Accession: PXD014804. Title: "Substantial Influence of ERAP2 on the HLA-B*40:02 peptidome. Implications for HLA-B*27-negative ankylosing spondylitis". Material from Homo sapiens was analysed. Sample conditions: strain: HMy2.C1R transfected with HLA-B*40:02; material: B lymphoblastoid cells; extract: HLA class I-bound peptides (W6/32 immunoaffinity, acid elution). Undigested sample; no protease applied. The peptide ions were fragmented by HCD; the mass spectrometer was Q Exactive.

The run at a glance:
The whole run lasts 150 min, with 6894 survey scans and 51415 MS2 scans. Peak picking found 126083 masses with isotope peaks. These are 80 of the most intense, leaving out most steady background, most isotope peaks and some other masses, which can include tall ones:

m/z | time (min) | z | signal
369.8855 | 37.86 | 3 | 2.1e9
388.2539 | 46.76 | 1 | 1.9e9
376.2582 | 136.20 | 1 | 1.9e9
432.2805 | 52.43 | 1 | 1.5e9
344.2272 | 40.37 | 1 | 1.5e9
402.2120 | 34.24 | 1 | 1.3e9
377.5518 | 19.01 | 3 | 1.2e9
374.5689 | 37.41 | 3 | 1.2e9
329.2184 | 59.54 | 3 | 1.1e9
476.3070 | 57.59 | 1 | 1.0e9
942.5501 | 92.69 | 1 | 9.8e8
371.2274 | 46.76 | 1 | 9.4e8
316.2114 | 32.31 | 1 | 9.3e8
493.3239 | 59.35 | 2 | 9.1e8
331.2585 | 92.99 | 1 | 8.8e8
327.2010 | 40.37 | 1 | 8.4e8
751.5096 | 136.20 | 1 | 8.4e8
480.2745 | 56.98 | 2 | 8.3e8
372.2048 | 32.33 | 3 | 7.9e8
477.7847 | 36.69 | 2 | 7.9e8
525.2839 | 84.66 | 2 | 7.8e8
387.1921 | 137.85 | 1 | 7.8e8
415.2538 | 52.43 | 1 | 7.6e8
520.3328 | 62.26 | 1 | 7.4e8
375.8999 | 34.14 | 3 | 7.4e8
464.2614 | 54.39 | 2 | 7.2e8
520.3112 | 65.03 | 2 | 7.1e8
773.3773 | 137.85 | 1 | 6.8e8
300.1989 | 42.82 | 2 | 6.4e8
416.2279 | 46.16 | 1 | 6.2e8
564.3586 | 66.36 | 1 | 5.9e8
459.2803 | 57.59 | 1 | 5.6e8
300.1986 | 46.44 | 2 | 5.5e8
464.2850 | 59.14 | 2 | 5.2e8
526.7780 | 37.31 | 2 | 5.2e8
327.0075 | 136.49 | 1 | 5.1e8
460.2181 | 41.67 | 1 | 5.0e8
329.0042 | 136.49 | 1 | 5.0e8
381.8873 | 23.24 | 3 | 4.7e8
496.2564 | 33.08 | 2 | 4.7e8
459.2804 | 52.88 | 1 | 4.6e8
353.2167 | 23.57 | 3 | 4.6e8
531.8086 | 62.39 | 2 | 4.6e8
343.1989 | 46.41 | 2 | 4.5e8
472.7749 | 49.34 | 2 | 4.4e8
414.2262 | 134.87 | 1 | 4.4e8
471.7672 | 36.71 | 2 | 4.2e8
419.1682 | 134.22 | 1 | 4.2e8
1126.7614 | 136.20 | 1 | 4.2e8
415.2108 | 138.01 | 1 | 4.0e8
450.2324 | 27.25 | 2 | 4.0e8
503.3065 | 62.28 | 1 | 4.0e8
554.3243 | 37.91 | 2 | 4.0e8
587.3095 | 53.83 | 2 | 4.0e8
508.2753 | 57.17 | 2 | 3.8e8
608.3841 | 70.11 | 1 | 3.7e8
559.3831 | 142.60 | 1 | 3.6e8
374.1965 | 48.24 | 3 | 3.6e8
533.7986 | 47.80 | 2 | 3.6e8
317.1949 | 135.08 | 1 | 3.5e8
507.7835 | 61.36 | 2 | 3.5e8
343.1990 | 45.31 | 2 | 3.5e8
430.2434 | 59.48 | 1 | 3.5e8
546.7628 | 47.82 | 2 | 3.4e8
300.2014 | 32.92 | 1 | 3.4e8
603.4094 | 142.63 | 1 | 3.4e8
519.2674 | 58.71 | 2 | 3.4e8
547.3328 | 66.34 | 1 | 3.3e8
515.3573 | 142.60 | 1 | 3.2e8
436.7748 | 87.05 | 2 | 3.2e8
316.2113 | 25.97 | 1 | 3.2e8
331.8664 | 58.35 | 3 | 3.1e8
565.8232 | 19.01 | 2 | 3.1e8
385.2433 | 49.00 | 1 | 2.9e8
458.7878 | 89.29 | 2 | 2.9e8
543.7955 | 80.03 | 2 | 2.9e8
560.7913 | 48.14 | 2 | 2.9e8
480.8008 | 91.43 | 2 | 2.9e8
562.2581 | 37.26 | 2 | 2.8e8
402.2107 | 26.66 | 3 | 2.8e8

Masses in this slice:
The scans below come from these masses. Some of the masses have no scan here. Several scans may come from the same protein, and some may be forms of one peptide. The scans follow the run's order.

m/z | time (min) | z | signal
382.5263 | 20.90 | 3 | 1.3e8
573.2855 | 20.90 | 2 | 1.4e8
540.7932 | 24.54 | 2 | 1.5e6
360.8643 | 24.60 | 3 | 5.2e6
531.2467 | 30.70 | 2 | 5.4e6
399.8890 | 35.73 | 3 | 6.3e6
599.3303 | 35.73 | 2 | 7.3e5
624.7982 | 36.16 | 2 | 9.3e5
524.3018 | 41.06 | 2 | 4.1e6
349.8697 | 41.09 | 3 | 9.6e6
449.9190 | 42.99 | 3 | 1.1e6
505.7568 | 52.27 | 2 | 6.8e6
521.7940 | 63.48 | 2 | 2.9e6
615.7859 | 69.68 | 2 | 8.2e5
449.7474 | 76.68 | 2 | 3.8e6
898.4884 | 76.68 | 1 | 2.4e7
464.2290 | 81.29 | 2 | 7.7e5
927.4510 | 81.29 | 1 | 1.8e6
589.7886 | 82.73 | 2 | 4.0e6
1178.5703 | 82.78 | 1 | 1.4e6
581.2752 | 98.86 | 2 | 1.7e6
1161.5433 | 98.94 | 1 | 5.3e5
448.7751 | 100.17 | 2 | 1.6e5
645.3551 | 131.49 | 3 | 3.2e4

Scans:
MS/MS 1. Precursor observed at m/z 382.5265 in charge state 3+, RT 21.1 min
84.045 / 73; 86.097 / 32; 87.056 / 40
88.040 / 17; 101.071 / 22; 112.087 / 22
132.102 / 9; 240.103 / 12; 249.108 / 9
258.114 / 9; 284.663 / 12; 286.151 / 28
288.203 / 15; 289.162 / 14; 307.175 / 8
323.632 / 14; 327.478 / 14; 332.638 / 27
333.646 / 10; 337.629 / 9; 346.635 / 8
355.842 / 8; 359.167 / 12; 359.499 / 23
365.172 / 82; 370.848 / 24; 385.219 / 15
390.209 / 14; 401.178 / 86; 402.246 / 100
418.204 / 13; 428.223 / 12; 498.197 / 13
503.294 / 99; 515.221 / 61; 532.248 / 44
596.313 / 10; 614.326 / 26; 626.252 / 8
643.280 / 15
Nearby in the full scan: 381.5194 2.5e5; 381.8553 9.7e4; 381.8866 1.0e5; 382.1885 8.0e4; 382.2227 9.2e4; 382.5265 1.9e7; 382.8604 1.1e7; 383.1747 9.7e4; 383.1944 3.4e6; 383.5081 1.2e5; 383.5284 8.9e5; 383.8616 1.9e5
Explained peaks:
- 132.102: y1 +L
- 288.203: y2 +R
- 402.246: y3 +N
- 503.294: y4 +T
- 286.151: b2 +RE
- 401.178: b3 +D
- 515.221: b4 +N
- 258.114: b4(2+)
- 643.280: b5 +Q
- 385.219: y3-NH3
- 614.326: y5-NH3
- 307.175: y5-H2O(2+)
- 498.197: b4-NH3
- 249.108: b4-H2O(2+)
- 626.252: b5-NH3
- 84.045: E-H2O immonium
- 86.097: L/I immonium
- 87.056: N immonium
- 88.040: D immonium
- 101.071: Q immonium
- 112.087: R-NH3 immonium
ID: REDNQTNRL
Posterior probability: 99%
Protein: Guanine nucleotide-binding protein G(s) subunit alpha isoforms short (GNAS, P63092)

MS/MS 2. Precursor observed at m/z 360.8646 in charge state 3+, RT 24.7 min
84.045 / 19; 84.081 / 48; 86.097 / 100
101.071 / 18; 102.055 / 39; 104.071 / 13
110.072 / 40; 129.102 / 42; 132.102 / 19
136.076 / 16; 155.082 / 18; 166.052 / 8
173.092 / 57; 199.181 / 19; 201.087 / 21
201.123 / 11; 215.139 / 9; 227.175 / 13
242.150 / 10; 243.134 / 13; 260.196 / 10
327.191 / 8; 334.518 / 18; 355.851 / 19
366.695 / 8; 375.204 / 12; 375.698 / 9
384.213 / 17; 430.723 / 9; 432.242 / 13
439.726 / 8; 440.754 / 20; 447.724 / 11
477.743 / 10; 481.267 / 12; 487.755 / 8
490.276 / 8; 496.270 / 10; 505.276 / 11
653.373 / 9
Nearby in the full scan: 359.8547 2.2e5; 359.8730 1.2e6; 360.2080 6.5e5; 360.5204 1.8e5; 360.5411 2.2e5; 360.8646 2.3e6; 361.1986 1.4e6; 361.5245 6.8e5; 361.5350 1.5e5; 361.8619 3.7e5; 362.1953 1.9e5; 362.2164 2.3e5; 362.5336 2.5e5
Explained peaks:
- 132.102: y1 +L
- 653.373: y5
- 327.191: y5(2+)
- 384.213: y6(2+) +N
- 440.754: y7(2+) +L
- 505.276: y8(2+) +E
- 201.087: b2 +AE
- 242.150: y2-H2O
- 243.134: y2-NH3
- 375.698: y6-NH3(2+)
- 432.242: y7-NH3(2+)
- 496.270: y8-H2O(2+)
- 173.092: a2
- 84.045: E-H2O immonium
- 84.081: K-NH3 immonium
- 86.097: L/I immonium
- 101.071: Q immonium
- 102.055: E immonium
- 110.072: H immonium
ID: AELNHQKQL
Posterior probability: 99%
Protein: Prosaposin (PSAP, P07602)

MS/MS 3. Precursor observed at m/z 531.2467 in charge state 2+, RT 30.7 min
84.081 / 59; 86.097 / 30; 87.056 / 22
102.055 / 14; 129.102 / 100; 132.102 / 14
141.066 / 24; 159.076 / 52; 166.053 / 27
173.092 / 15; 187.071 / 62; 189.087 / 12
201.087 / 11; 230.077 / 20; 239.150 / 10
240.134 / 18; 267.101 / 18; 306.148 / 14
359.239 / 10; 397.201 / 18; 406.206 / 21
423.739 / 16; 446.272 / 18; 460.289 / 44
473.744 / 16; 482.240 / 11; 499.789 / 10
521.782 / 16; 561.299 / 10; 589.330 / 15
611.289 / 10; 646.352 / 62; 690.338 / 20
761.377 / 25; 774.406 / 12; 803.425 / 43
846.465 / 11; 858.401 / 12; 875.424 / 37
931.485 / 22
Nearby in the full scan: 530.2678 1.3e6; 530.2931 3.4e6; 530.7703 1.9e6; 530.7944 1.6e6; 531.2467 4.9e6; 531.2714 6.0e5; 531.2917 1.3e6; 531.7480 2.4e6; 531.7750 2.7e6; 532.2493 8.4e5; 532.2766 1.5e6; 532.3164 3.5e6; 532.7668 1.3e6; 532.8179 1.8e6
Explained peaks:
- 132.102: y1 +L
- 359.239: y3 +RA
- 460.289: y4 +T
- 589.330: y5 +E
- 646.352: y6 +G
- 761.377: y7 +D
- 875.424: y8 +N
- 187.071: b2 +GE
- 858.401: y8-NH3
- 159.076: a2
- 86.097: L/I immonium
- 87.056: N immonium
- 102.055: E immonium
ID: GENDGETRAL
Posterior probability: 99%
Protein: E3 ubiquitin-protein ligase HERC2 (HERC2, O95714)

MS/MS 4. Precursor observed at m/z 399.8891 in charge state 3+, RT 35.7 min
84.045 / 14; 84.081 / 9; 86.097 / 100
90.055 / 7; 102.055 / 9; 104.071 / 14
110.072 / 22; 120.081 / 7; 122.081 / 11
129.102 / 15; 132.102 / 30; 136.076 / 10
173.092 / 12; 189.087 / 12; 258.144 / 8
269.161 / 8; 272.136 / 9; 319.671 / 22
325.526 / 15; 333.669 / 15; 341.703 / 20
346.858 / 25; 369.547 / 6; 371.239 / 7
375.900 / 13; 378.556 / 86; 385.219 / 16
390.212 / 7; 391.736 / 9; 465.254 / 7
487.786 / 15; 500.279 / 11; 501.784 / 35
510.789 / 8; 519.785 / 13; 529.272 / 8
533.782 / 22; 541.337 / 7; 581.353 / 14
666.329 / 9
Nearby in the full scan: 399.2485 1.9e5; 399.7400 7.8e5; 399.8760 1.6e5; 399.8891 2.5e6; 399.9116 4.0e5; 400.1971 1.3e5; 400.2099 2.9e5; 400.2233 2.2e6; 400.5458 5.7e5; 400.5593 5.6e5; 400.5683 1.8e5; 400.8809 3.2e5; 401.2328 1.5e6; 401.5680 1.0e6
Explained peaks:
- 132.102: y1 +L
- 269.161: y2 +H
- 272.136: b2 +RD
- 385.219: b3 +I
- 391.736: b6(2+) +IQR
- 465.254: b7(2+) +M[+15.9949]
- 533.782: b8(2+) +H
- 378.556: precursor-CH4SO(3+)
- 84.045: Q-NH3 immonium
- 86.097: L/I immonium
- 110.072: H immonium
ID: RDIIQRM[+15.9949]HL
Posterior probability: 99%
Protein: Guanine nucleotide-binding protein G(s) subunit alpha isoforms short (GNAS, P63092) (or a close relative)

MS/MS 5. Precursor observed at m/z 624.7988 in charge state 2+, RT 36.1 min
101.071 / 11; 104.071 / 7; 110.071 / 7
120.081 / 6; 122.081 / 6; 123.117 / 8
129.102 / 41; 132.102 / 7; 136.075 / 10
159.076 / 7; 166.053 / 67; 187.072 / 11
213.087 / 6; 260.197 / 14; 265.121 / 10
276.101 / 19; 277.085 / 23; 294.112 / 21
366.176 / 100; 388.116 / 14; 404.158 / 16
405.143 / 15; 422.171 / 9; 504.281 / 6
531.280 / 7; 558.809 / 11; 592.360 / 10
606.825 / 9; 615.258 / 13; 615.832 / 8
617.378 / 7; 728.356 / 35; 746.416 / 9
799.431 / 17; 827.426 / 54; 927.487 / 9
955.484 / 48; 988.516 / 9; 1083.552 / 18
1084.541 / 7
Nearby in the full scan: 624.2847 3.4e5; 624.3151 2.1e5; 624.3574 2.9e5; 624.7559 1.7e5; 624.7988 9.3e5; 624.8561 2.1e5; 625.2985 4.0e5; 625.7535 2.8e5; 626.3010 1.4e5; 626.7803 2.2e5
Explained peaks:
- 166.053: y1 +M[+15.9949]
- 294.112: y2 +Q
- 422.171: y3 +Q
- 728.356: b6
- 827.426: b7 +V
- 955.484: b8 +Q
- 1083.552: b9 +Q
- 276.101: y2-H2O
- 277.085: y2-NH3
- 404.158: y3-H2O
- 405.143: y3-NH3
- 799.431: a7
- 927.487: a8
- 101.071: Q immonium
ID: REEAELVQQM[+15.9949]
Posterior probability: 90%
Protein: Transmembrane protein 120B (TMEM120B, A0PK00)

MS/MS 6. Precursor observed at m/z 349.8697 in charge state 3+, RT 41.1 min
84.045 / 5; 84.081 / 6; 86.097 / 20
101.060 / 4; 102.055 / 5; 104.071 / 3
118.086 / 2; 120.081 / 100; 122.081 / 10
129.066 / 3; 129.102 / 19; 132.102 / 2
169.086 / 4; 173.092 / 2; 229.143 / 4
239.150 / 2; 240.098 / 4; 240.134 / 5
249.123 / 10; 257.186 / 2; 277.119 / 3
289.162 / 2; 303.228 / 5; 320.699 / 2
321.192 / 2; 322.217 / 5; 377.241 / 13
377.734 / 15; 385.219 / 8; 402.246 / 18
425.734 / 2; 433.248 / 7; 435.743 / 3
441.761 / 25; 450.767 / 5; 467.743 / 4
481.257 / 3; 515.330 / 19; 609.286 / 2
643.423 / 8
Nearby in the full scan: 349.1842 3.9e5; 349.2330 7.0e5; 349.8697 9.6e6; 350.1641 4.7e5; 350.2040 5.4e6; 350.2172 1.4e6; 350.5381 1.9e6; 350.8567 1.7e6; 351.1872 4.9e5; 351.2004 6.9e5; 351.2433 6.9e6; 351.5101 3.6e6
Explained peaks:
- 132.102: y1 +L
- 402.246: y3 +NR
- 515.330: y4 +I
- 643.423: y5 +K
- 322.217: y5(2+)
- 450.767: y7(2+) +EQ
- 277.119: b2 +FE
- 385.219: y3-NH3
- 377.734: y6-NH3(2+)
- 441.761: y7-H2O(2+)
- 249.123: a2
- 84.045: E-H2O immonium
- 84.081: K-NH3 immonium
- 86.097: L/I immonium
- 102.055: E immonium
- 120.081: F immonium
ID: FEQKINRL
Posterior probability: 99%
Protein: Pericentriolar material 1 protein (PCM1, Q15154)

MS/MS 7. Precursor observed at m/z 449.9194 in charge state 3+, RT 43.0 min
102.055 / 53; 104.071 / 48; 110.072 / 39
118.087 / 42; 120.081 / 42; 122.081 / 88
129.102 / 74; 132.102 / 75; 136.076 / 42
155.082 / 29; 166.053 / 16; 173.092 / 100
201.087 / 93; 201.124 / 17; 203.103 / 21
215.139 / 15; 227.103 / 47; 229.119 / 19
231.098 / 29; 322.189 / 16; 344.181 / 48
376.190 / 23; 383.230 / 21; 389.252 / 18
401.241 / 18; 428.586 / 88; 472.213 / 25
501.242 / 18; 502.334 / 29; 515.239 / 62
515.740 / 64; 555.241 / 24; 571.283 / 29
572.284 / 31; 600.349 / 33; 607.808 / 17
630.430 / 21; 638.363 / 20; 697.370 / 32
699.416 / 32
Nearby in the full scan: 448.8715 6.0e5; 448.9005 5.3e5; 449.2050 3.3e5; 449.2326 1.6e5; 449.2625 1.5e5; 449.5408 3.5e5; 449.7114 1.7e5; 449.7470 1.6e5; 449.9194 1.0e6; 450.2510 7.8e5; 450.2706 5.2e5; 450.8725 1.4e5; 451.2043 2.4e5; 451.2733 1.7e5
Explained peaks:
- 389.252: y3 +LRT
- 502.334: y4 +L
- 630.430: y5 +K
- 472.213: b4
- 571.283: b5 +V
- 102.055: y1-H2O
- 428.586: precursor-CH4SO(3+)
ID: REGEVM[+15.9949]KLLRT
Posterior probability: 90%
Protein: Mitochondrial disaggregase (CLPB, Q9H078)

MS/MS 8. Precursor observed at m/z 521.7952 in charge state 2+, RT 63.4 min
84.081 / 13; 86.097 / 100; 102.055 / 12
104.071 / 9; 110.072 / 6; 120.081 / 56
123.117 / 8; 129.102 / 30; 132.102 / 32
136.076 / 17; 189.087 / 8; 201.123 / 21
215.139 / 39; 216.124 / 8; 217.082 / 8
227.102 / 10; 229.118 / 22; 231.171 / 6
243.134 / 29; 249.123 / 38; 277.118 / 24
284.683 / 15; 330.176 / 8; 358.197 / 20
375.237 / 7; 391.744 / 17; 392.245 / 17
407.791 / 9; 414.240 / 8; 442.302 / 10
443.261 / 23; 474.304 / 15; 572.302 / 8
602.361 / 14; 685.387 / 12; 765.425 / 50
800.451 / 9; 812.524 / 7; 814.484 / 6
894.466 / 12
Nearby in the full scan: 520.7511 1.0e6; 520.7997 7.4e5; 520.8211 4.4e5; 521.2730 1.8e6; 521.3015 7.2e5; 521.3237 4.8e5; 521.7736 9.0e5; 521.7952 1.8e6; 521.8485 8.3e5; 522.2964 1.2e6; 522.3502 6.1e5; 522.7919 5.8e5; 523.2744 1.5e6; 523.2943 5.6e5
Explained peaks:
- 132.102: y1 +L
- 358.197: y3 +PE
- 800.451: y7
- 243.134: b2 +LE
- 572.302: b5 +SNK
- 685.387: b6 +I
- 215.139: a2
- 189.087: int ES-CO
- 217.082: int ES
- 227.102: int PE
- 330.176: int SNK
- 443.261: int SNKI
- 84.081: K-NH3 immonium
- 86.097: L/I immonium
- 102.055: E immonium
ID: LESNKIPEL
Posterior probability: 95%
Protein: Prosaposin (PSAP, P07602)

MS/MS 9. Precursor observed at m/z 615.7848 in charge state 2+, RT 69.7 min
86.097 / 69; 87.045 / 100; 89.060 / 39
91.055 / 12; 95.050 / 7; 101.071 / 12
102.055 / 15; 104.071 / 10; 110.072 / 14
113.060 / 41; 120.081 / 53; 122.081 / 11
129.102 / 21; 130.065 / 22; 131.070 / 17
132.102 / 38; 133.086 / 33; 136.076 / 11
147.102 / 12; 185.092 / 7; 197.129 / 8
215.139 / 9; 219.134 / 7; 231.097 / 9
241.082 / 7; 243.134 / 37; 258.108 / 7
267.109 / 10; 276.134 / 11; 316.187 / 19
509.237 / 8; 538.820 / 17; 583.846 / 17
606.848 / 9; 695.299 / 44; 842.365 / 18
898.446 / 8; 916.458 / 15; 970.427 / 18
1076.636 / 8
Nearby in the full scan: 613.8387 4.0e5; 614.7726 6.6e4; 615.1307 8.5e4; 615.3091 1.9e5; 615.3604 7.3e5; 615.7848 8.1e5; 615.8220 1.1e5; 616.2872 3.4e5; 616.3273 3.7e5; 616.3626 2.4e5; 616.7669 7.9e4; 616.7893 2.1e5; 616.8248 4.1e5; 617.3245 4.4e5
Explained peaks:
- 132.102: y1 +L
- 267.109: b2 +HE
- 509.237: b4 +LE
- 695.299: b6 +GE
- 842.365: b7 +F
- 970.427: b8 +Q
- 243.134: y2-H2O
- 86.097: L/I immonium
- 101.071: Q immonium
- 102.055: E immonium
- 110.072: H immonium
- 120.081: F immonium
ID: HELEGEFQEL
Posterior probability: 99%
Protein: Transmembrane protein 120B (TMEM120B, A0PK00)

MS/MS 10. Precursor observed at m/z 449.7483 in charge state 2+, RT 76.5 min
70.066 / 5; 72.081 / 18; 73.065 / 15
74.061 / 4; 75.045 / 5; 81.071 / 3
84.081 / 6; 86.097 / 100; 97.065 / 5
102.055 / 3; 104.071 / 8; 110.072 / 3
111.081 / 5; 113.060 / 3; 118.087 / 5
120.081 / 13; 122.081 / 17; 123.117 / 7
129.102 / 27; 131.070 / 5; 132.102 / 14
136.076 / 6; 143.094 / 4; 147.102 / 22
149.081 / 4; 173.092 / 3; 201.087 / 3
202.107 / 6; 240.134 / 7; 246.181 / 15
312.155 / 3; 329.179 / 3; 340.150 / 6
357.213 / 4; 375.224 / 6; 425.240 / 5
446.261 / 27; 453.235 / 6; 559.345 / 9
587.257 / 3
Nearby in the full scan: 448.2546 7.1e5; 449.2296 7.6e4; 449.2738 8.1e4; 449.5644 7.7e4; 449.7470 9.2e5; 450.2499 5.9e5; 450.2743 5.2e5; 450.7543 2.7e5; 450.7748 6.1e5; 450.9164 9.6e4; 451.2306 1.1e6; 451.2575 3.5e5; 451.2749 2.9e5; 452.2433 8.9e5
Explained peaks:
- 118.087: y1 +V
- 246.181: y2 +K
- 375.224: y3 +E
- 446.261: y4 +A
- 559.345: y5 +L
- 340.150: b3 +[-17.0265]-QDL
- 453.235: b4 +L
- 357.213: y3-H2O
- 312.155: a3
- 425.240: a4
- 173.092: int AE-CO
- 201.087: int AE
- 329.179: int AEK
- 72.081: V immonium
- 84.081: K-NH3 immonium
- 86.097: L/I immonium
- 102.055: E immonium
ID: [-17.0265]-QDLLAEKV
Posterior probability: 99%
Protein: Guanine nucleotide-binding protein G(s) subunit alpha isoforms short (GNAS, P63092)

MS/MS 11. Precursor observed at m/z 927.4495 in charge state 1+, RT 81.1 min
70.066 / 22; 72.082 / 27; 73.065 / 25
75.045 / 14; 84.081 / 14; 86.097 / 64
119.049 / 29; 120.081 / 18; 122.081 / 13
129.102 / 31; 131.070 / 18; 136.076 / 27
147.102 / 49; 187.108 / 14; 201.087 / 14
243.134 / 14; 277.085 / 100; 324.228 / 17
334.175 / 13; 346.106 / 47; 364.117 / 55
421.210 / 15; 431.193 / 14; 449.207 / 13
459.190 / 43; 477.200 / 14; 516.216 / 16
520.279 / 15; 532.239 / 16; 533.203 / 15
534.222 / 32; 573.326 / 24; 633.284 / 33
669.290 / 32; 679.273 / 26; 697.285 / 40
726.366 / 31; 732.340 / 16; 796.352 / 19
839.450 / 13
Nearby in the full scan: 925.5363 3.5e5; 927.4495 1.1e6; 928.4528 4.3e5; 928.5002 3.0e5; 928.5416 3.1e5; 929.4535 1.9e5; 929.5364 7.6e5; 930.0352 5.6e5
Explained peaks:
- 277.085: b2 +M[+15.9949]E
- 364.117: b3 +S
- 477.200: b4 +L
- 534.222: b5 +G
- 697.285: b6 +Y
- 796.352: b7 +V
- 459.190: b4-H2O
- 516.216: b5-H2O
- 633.284: b6-CH4SO
- 679.273: b6-H2O
- 449.207: a4
- 669.290: a6
- 334.175: int LGY
- 421.210: int SLGY
- 72.082: V immonium
- 86.097: L/I immonium
- 136.076: Y immonium
ID: M[+15.9949]ESLGYVL
Posterior probability: 99%
Protein: Casein kinase I isoform alpha (CSNK1A1, P48729)

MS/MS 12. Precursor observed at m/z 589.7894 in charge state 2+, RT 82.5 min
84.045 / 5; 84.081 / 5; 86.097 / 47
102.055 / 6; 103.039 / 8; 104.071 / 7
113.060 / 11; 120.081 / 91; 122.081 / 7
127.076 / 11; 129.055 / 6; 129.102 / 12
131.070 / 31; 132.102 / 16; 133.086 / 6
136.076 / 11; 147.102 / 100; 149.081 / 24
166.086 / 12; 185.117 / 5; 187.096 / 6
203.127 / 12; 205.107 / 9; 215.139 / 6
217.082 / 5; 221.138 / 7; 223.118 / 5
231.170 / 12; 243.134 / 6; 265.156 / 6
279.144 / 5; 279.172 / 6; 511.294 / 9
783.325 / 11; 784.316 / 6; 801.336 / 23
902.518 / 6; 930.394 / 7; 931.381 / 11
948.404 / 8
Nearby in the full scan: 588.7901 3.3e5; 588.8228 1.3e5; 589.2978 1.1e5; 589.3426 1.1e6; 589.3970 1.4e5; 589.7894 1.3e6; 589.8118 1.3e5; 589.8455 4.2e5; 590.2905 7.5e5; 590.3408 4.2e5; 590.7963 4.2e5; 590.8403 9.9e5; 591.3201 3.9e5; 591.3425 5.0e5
Explained peaks:
- 132.102: y1 +L
- 231.170: y2 +V
- 801.336: b8
- 948.404: b9 +F
- 783.325: b8-H2O
- 784.316: b8-NH3
- 930.394: b9-H2O
- 931.381: b9-NH3
- 84.045: E-H2O immonium
- 86.097: L/I immonium
- 102.055: E immonium
- 120.081: F immonium
ID: QEVGDGTNFVL
Posterior probability: 90%
Protein: T-complex protein 1 subunit theta (CCT8, P50990)

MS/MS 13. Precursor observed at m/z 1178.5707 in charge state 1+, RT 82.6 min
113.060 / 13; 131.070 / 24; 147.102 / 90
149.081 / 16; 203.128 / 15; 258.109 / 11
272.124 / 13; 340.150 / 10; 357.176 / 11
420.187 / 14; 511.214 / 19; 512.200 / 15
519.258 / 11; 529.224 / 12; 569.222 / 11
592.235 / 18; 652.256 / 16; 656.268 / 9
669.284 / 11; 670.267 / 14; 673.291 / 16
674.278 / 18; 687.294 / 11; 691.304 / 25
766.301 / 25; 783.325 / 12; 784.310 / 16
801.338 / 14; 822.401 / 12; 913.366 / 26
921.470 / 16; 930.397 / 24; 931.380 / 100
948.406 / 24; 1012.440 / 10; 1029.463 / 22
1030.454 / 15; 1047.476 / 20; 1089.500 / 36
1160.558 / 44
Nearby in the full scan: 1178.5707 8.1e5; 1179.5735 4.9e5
Explained peaks:
- 822.401: y8
- 921.470: y9 +V
- 258.109: b2 +QE
- 357.176: b3 +V
- 529.224: b5 +GD
- 687.294: b7 +GT
- 801.338: b8 +N
- 948.406: b9 +F
- 1047.476: b10 +V
- 511.214: b5-H2O
- 512.200: b5-NH3
- 569.222: b6-NH3
- 669.284: b7-H2O
- 670.267: b7-NH3
- 783.325: b8-H2O
- 784.310: b8-NH3
- 930.397: b9-H2O
- 931.380: b9-NH3
- 1029.463: b10-H2O
- 1030.454: b10-NH3
- 1160.558: precursor-H2O
- 272.124: int VGD
- 420.187: int GTNF
ID: QEVGDGTNFVL
Posterior probability: 99%
Protein: T-complex protein 1 subunit theta (CCT8, P50990)

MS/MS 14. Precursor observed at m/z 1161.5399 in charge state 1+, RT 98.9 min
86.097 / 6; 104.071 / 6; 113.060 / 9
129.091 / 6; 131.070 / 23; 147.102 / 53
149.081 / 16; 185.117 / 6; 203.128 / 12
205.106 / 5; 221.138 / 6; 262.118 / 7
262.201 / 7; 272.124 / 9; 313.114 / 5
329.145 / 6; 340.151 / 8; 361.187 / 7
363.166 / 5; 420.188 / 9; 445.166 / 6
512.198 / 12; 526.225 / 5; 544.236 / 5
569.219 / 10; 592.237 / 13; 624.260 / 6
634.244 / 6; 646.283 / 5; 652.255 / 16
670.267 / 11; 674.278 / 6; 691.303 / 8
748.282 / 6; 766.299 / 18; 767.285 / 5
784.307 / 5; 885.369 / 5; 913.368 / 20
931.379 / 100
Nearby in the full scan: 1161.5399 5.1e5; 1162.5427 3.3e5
Compared with scan 13, the neutral mass is about 17.03 Da lighter. Moved by the same mass: scan 13's b3 to 340.151, b5 to 512.198, b7 to 670.267, b8 to 784.307, b9 to 931.379.
Explained peaks:
- 340.151: b3 +[-17.0265]-QEV
- 512.198: b5 +GD
- 569.219: b6 +G
- 670.267: b7 +T
- 784.307: b8 +N
- 931.379: b9 +F
- 652.255: b7-H2O
- 766.299: b8-H2O
- 767.285: b8-NH3
- 913.368: b9-H2O
- 262.118: int NF
- 272.124: int VGD
- 329.145: int VGDG
- 361.187: int NFV
- 363.166: int TNF
- 420.188: int GTNF
- 86.097: L/I immonium
ID: [-17.0265]-QEVGDGTNFVL
Posterior probability: 99%
Protein: T-complex protein 1 subunit theta (CCT8, P50990)

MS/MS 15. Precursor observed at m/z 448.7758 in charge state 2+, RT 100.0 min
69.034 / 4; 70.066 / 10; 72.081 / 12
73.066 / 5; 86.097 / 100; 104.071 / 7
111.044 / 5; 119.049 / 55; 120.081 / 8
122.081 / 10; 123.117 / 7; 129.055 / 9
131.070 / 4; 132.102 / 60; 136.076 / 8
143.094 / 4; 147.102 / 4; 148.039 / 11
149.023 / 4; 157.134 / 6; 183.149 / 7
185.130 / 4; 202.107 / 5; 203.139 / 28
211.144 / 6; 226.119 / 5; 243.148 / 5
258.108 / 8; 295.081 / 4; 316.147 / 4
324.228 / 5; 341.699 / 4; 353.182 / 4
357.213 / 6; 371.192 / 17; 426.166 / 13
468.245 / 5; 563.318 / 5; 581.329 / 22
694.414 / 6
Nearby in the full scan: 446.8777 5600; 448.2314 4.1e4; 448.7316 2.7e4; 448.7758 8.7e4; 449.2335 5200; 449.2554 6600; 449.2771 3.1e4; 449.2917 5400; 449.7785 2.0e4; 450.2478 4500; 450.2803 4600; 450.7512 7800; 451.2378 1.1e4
Explained peaks:
- 132.102: y1 +L
- 203.139: y2 +A
- 258.108: b2 +QE
- 371.192: b3 +I
- 468.245: b4 +P
- 581.329: b5 +I
- 694.414: b6 +I
- 185.130: y2-H2O
- 353.182: b3-H2O
- 563.318: b5-H2O
- 183.149: int IP-CO
- 211.144: int IP
- 324.228: int IPI
- 70.066: P immonium
- 86.097: L/I immonium
ID: QEIPIIAL
Posterior probability: 98%
Protein: E3 ubiquitin-protein ligase HERC2 (HERC2, O95714)

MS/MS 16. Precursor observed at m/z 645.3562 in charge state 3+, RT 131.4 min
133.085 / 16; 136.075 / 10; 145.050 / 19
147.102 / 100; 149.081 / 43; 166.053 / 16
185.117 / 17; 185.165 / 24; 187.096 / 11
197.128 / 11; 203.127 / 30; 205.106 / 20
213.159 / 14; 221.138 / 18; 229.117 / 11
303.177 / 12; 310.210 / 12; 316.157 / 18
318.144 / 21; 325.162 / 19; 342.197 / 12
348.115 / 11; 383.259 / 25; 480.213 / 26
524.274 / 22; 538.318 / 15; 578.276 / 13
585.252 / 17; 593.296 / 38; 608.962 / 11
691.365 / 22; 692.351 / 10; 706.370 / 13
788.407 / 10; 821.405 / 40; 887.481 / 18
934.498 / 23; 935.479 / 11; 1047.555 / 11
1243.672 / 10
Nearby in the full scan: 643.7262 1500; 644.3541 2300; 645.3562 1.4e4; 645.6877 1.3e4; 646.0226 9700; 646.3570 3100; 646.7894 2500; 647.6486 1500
Explained peaks:
- 166.053: y1 +M[+15.9949]
- 480.213: y4 +KGE
- 593.296: y5 +I
- 706.370: y6 +I
- 821.405: y7 +D
- 934.498: y8 +L
- 1047.555: y9 +I
- 213.159: b2 +IV
- 578.276: b5 +DSY
- 691.365: b6 +L
- 788.407: b7 +P
- 887.481: b8 +V
- 185.165: a2
- 310.210: int LPV
- 538.318: int PVILD
- 136.075: Y immonium
ID: IVDSYLPVILDIIKGEM[+15.9949]
Posterior probability: 99%
Protein: Prosaposin (PSAP, P07602)

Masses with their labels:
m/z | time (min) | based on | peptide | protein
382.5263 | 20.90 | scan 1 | REDNQTNRL | GNAS
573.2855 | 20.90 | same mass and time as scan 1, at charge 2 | REDNQTNRL | GNAS
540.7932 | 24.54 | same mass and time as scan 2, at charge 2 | AELNHQKQL | PSAP
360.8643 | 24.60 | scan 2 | AELNHQKQL | PSAP
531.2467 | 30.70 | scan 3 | GENDGETRAL | HERC2
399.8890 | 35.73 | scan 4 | RDIIQRM[+15.9949]HL | GNAS (or a close relative)
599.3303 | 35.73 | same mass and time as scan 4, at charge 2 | RDIIQRM[+15.9949]HL | GNAS (or a close relative)
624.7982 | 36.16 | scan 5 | REEAELVQQM[+15.9949] | TMEM120B
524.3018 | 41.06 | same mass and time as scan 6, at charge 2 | FEQKINRL | PCM1
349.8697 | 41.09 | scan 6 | FEQKINRL | PCM1
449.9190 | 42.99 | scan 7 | REGEVM[+15.9949]KLLRT | CLPB
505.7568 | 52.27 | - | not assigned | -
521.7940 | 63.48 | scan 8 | LESNKIPEL | PSAP
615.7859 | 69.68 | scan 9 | HELEGEFQEL | TMEM120B
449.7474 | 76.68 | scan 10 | [-17.0265]-QDLLAEKV | GNAS
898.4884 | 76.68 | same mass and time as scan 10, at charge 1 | [-17.0265]-QDLLAEKV | GNAS
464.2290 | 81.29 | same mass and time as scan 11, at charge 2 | M[+15.9949]ESLGYVL | CSNK1A1
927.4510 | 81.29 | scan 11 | M[+15.9949]ESLGYVL | CSNK1A1
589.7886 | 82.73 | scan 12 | QEVGDGTNFVL | CCT8
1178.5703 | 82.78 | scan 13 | QEVGDGTNFVL | CCT8
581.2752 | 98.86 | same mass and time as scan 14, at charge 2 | [-17.0265]-QEVGDGTNFVL | CCT8
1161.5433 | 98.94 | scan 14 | [-17.0265]-QEVGDGTNFVL | CCT8
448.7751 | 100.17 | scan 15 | QEIPIIAL | HERC2
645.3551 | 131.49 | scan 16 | IVDSYLPVILDIIKGEM[+15.9949] | PSAP

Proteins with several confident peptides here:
- Scans 1, 4 and 10: 3 peptides of Guanine nucleotide-binding protein G(s) subunit alpha isoforms short (GNAS, P63092). These scans cover residues 258-266, 294-301 and 380-388 of its 394 residues. 1 of the peptides could also come from a close relative.
- Scans 2, 8 and 16: 3 peptides of Prosaposin (PSAP, P07602). These scans cover residues 109-125 and 146-162 of its 524 residues.
- Scans 3 and 15: 2 peptides of E3 ubiquitin-protein ligase HERC2 (HERC2, O95714). These scans cover residues 3797-3806 and 4339-4346 of its 4834 residues.
- Scans 5 and 9: 2 peptides of Transmembrane protein 120B (TMEM120B, A0PK00). These scans cover residues 13-22 and 70-79 of its 339 residues.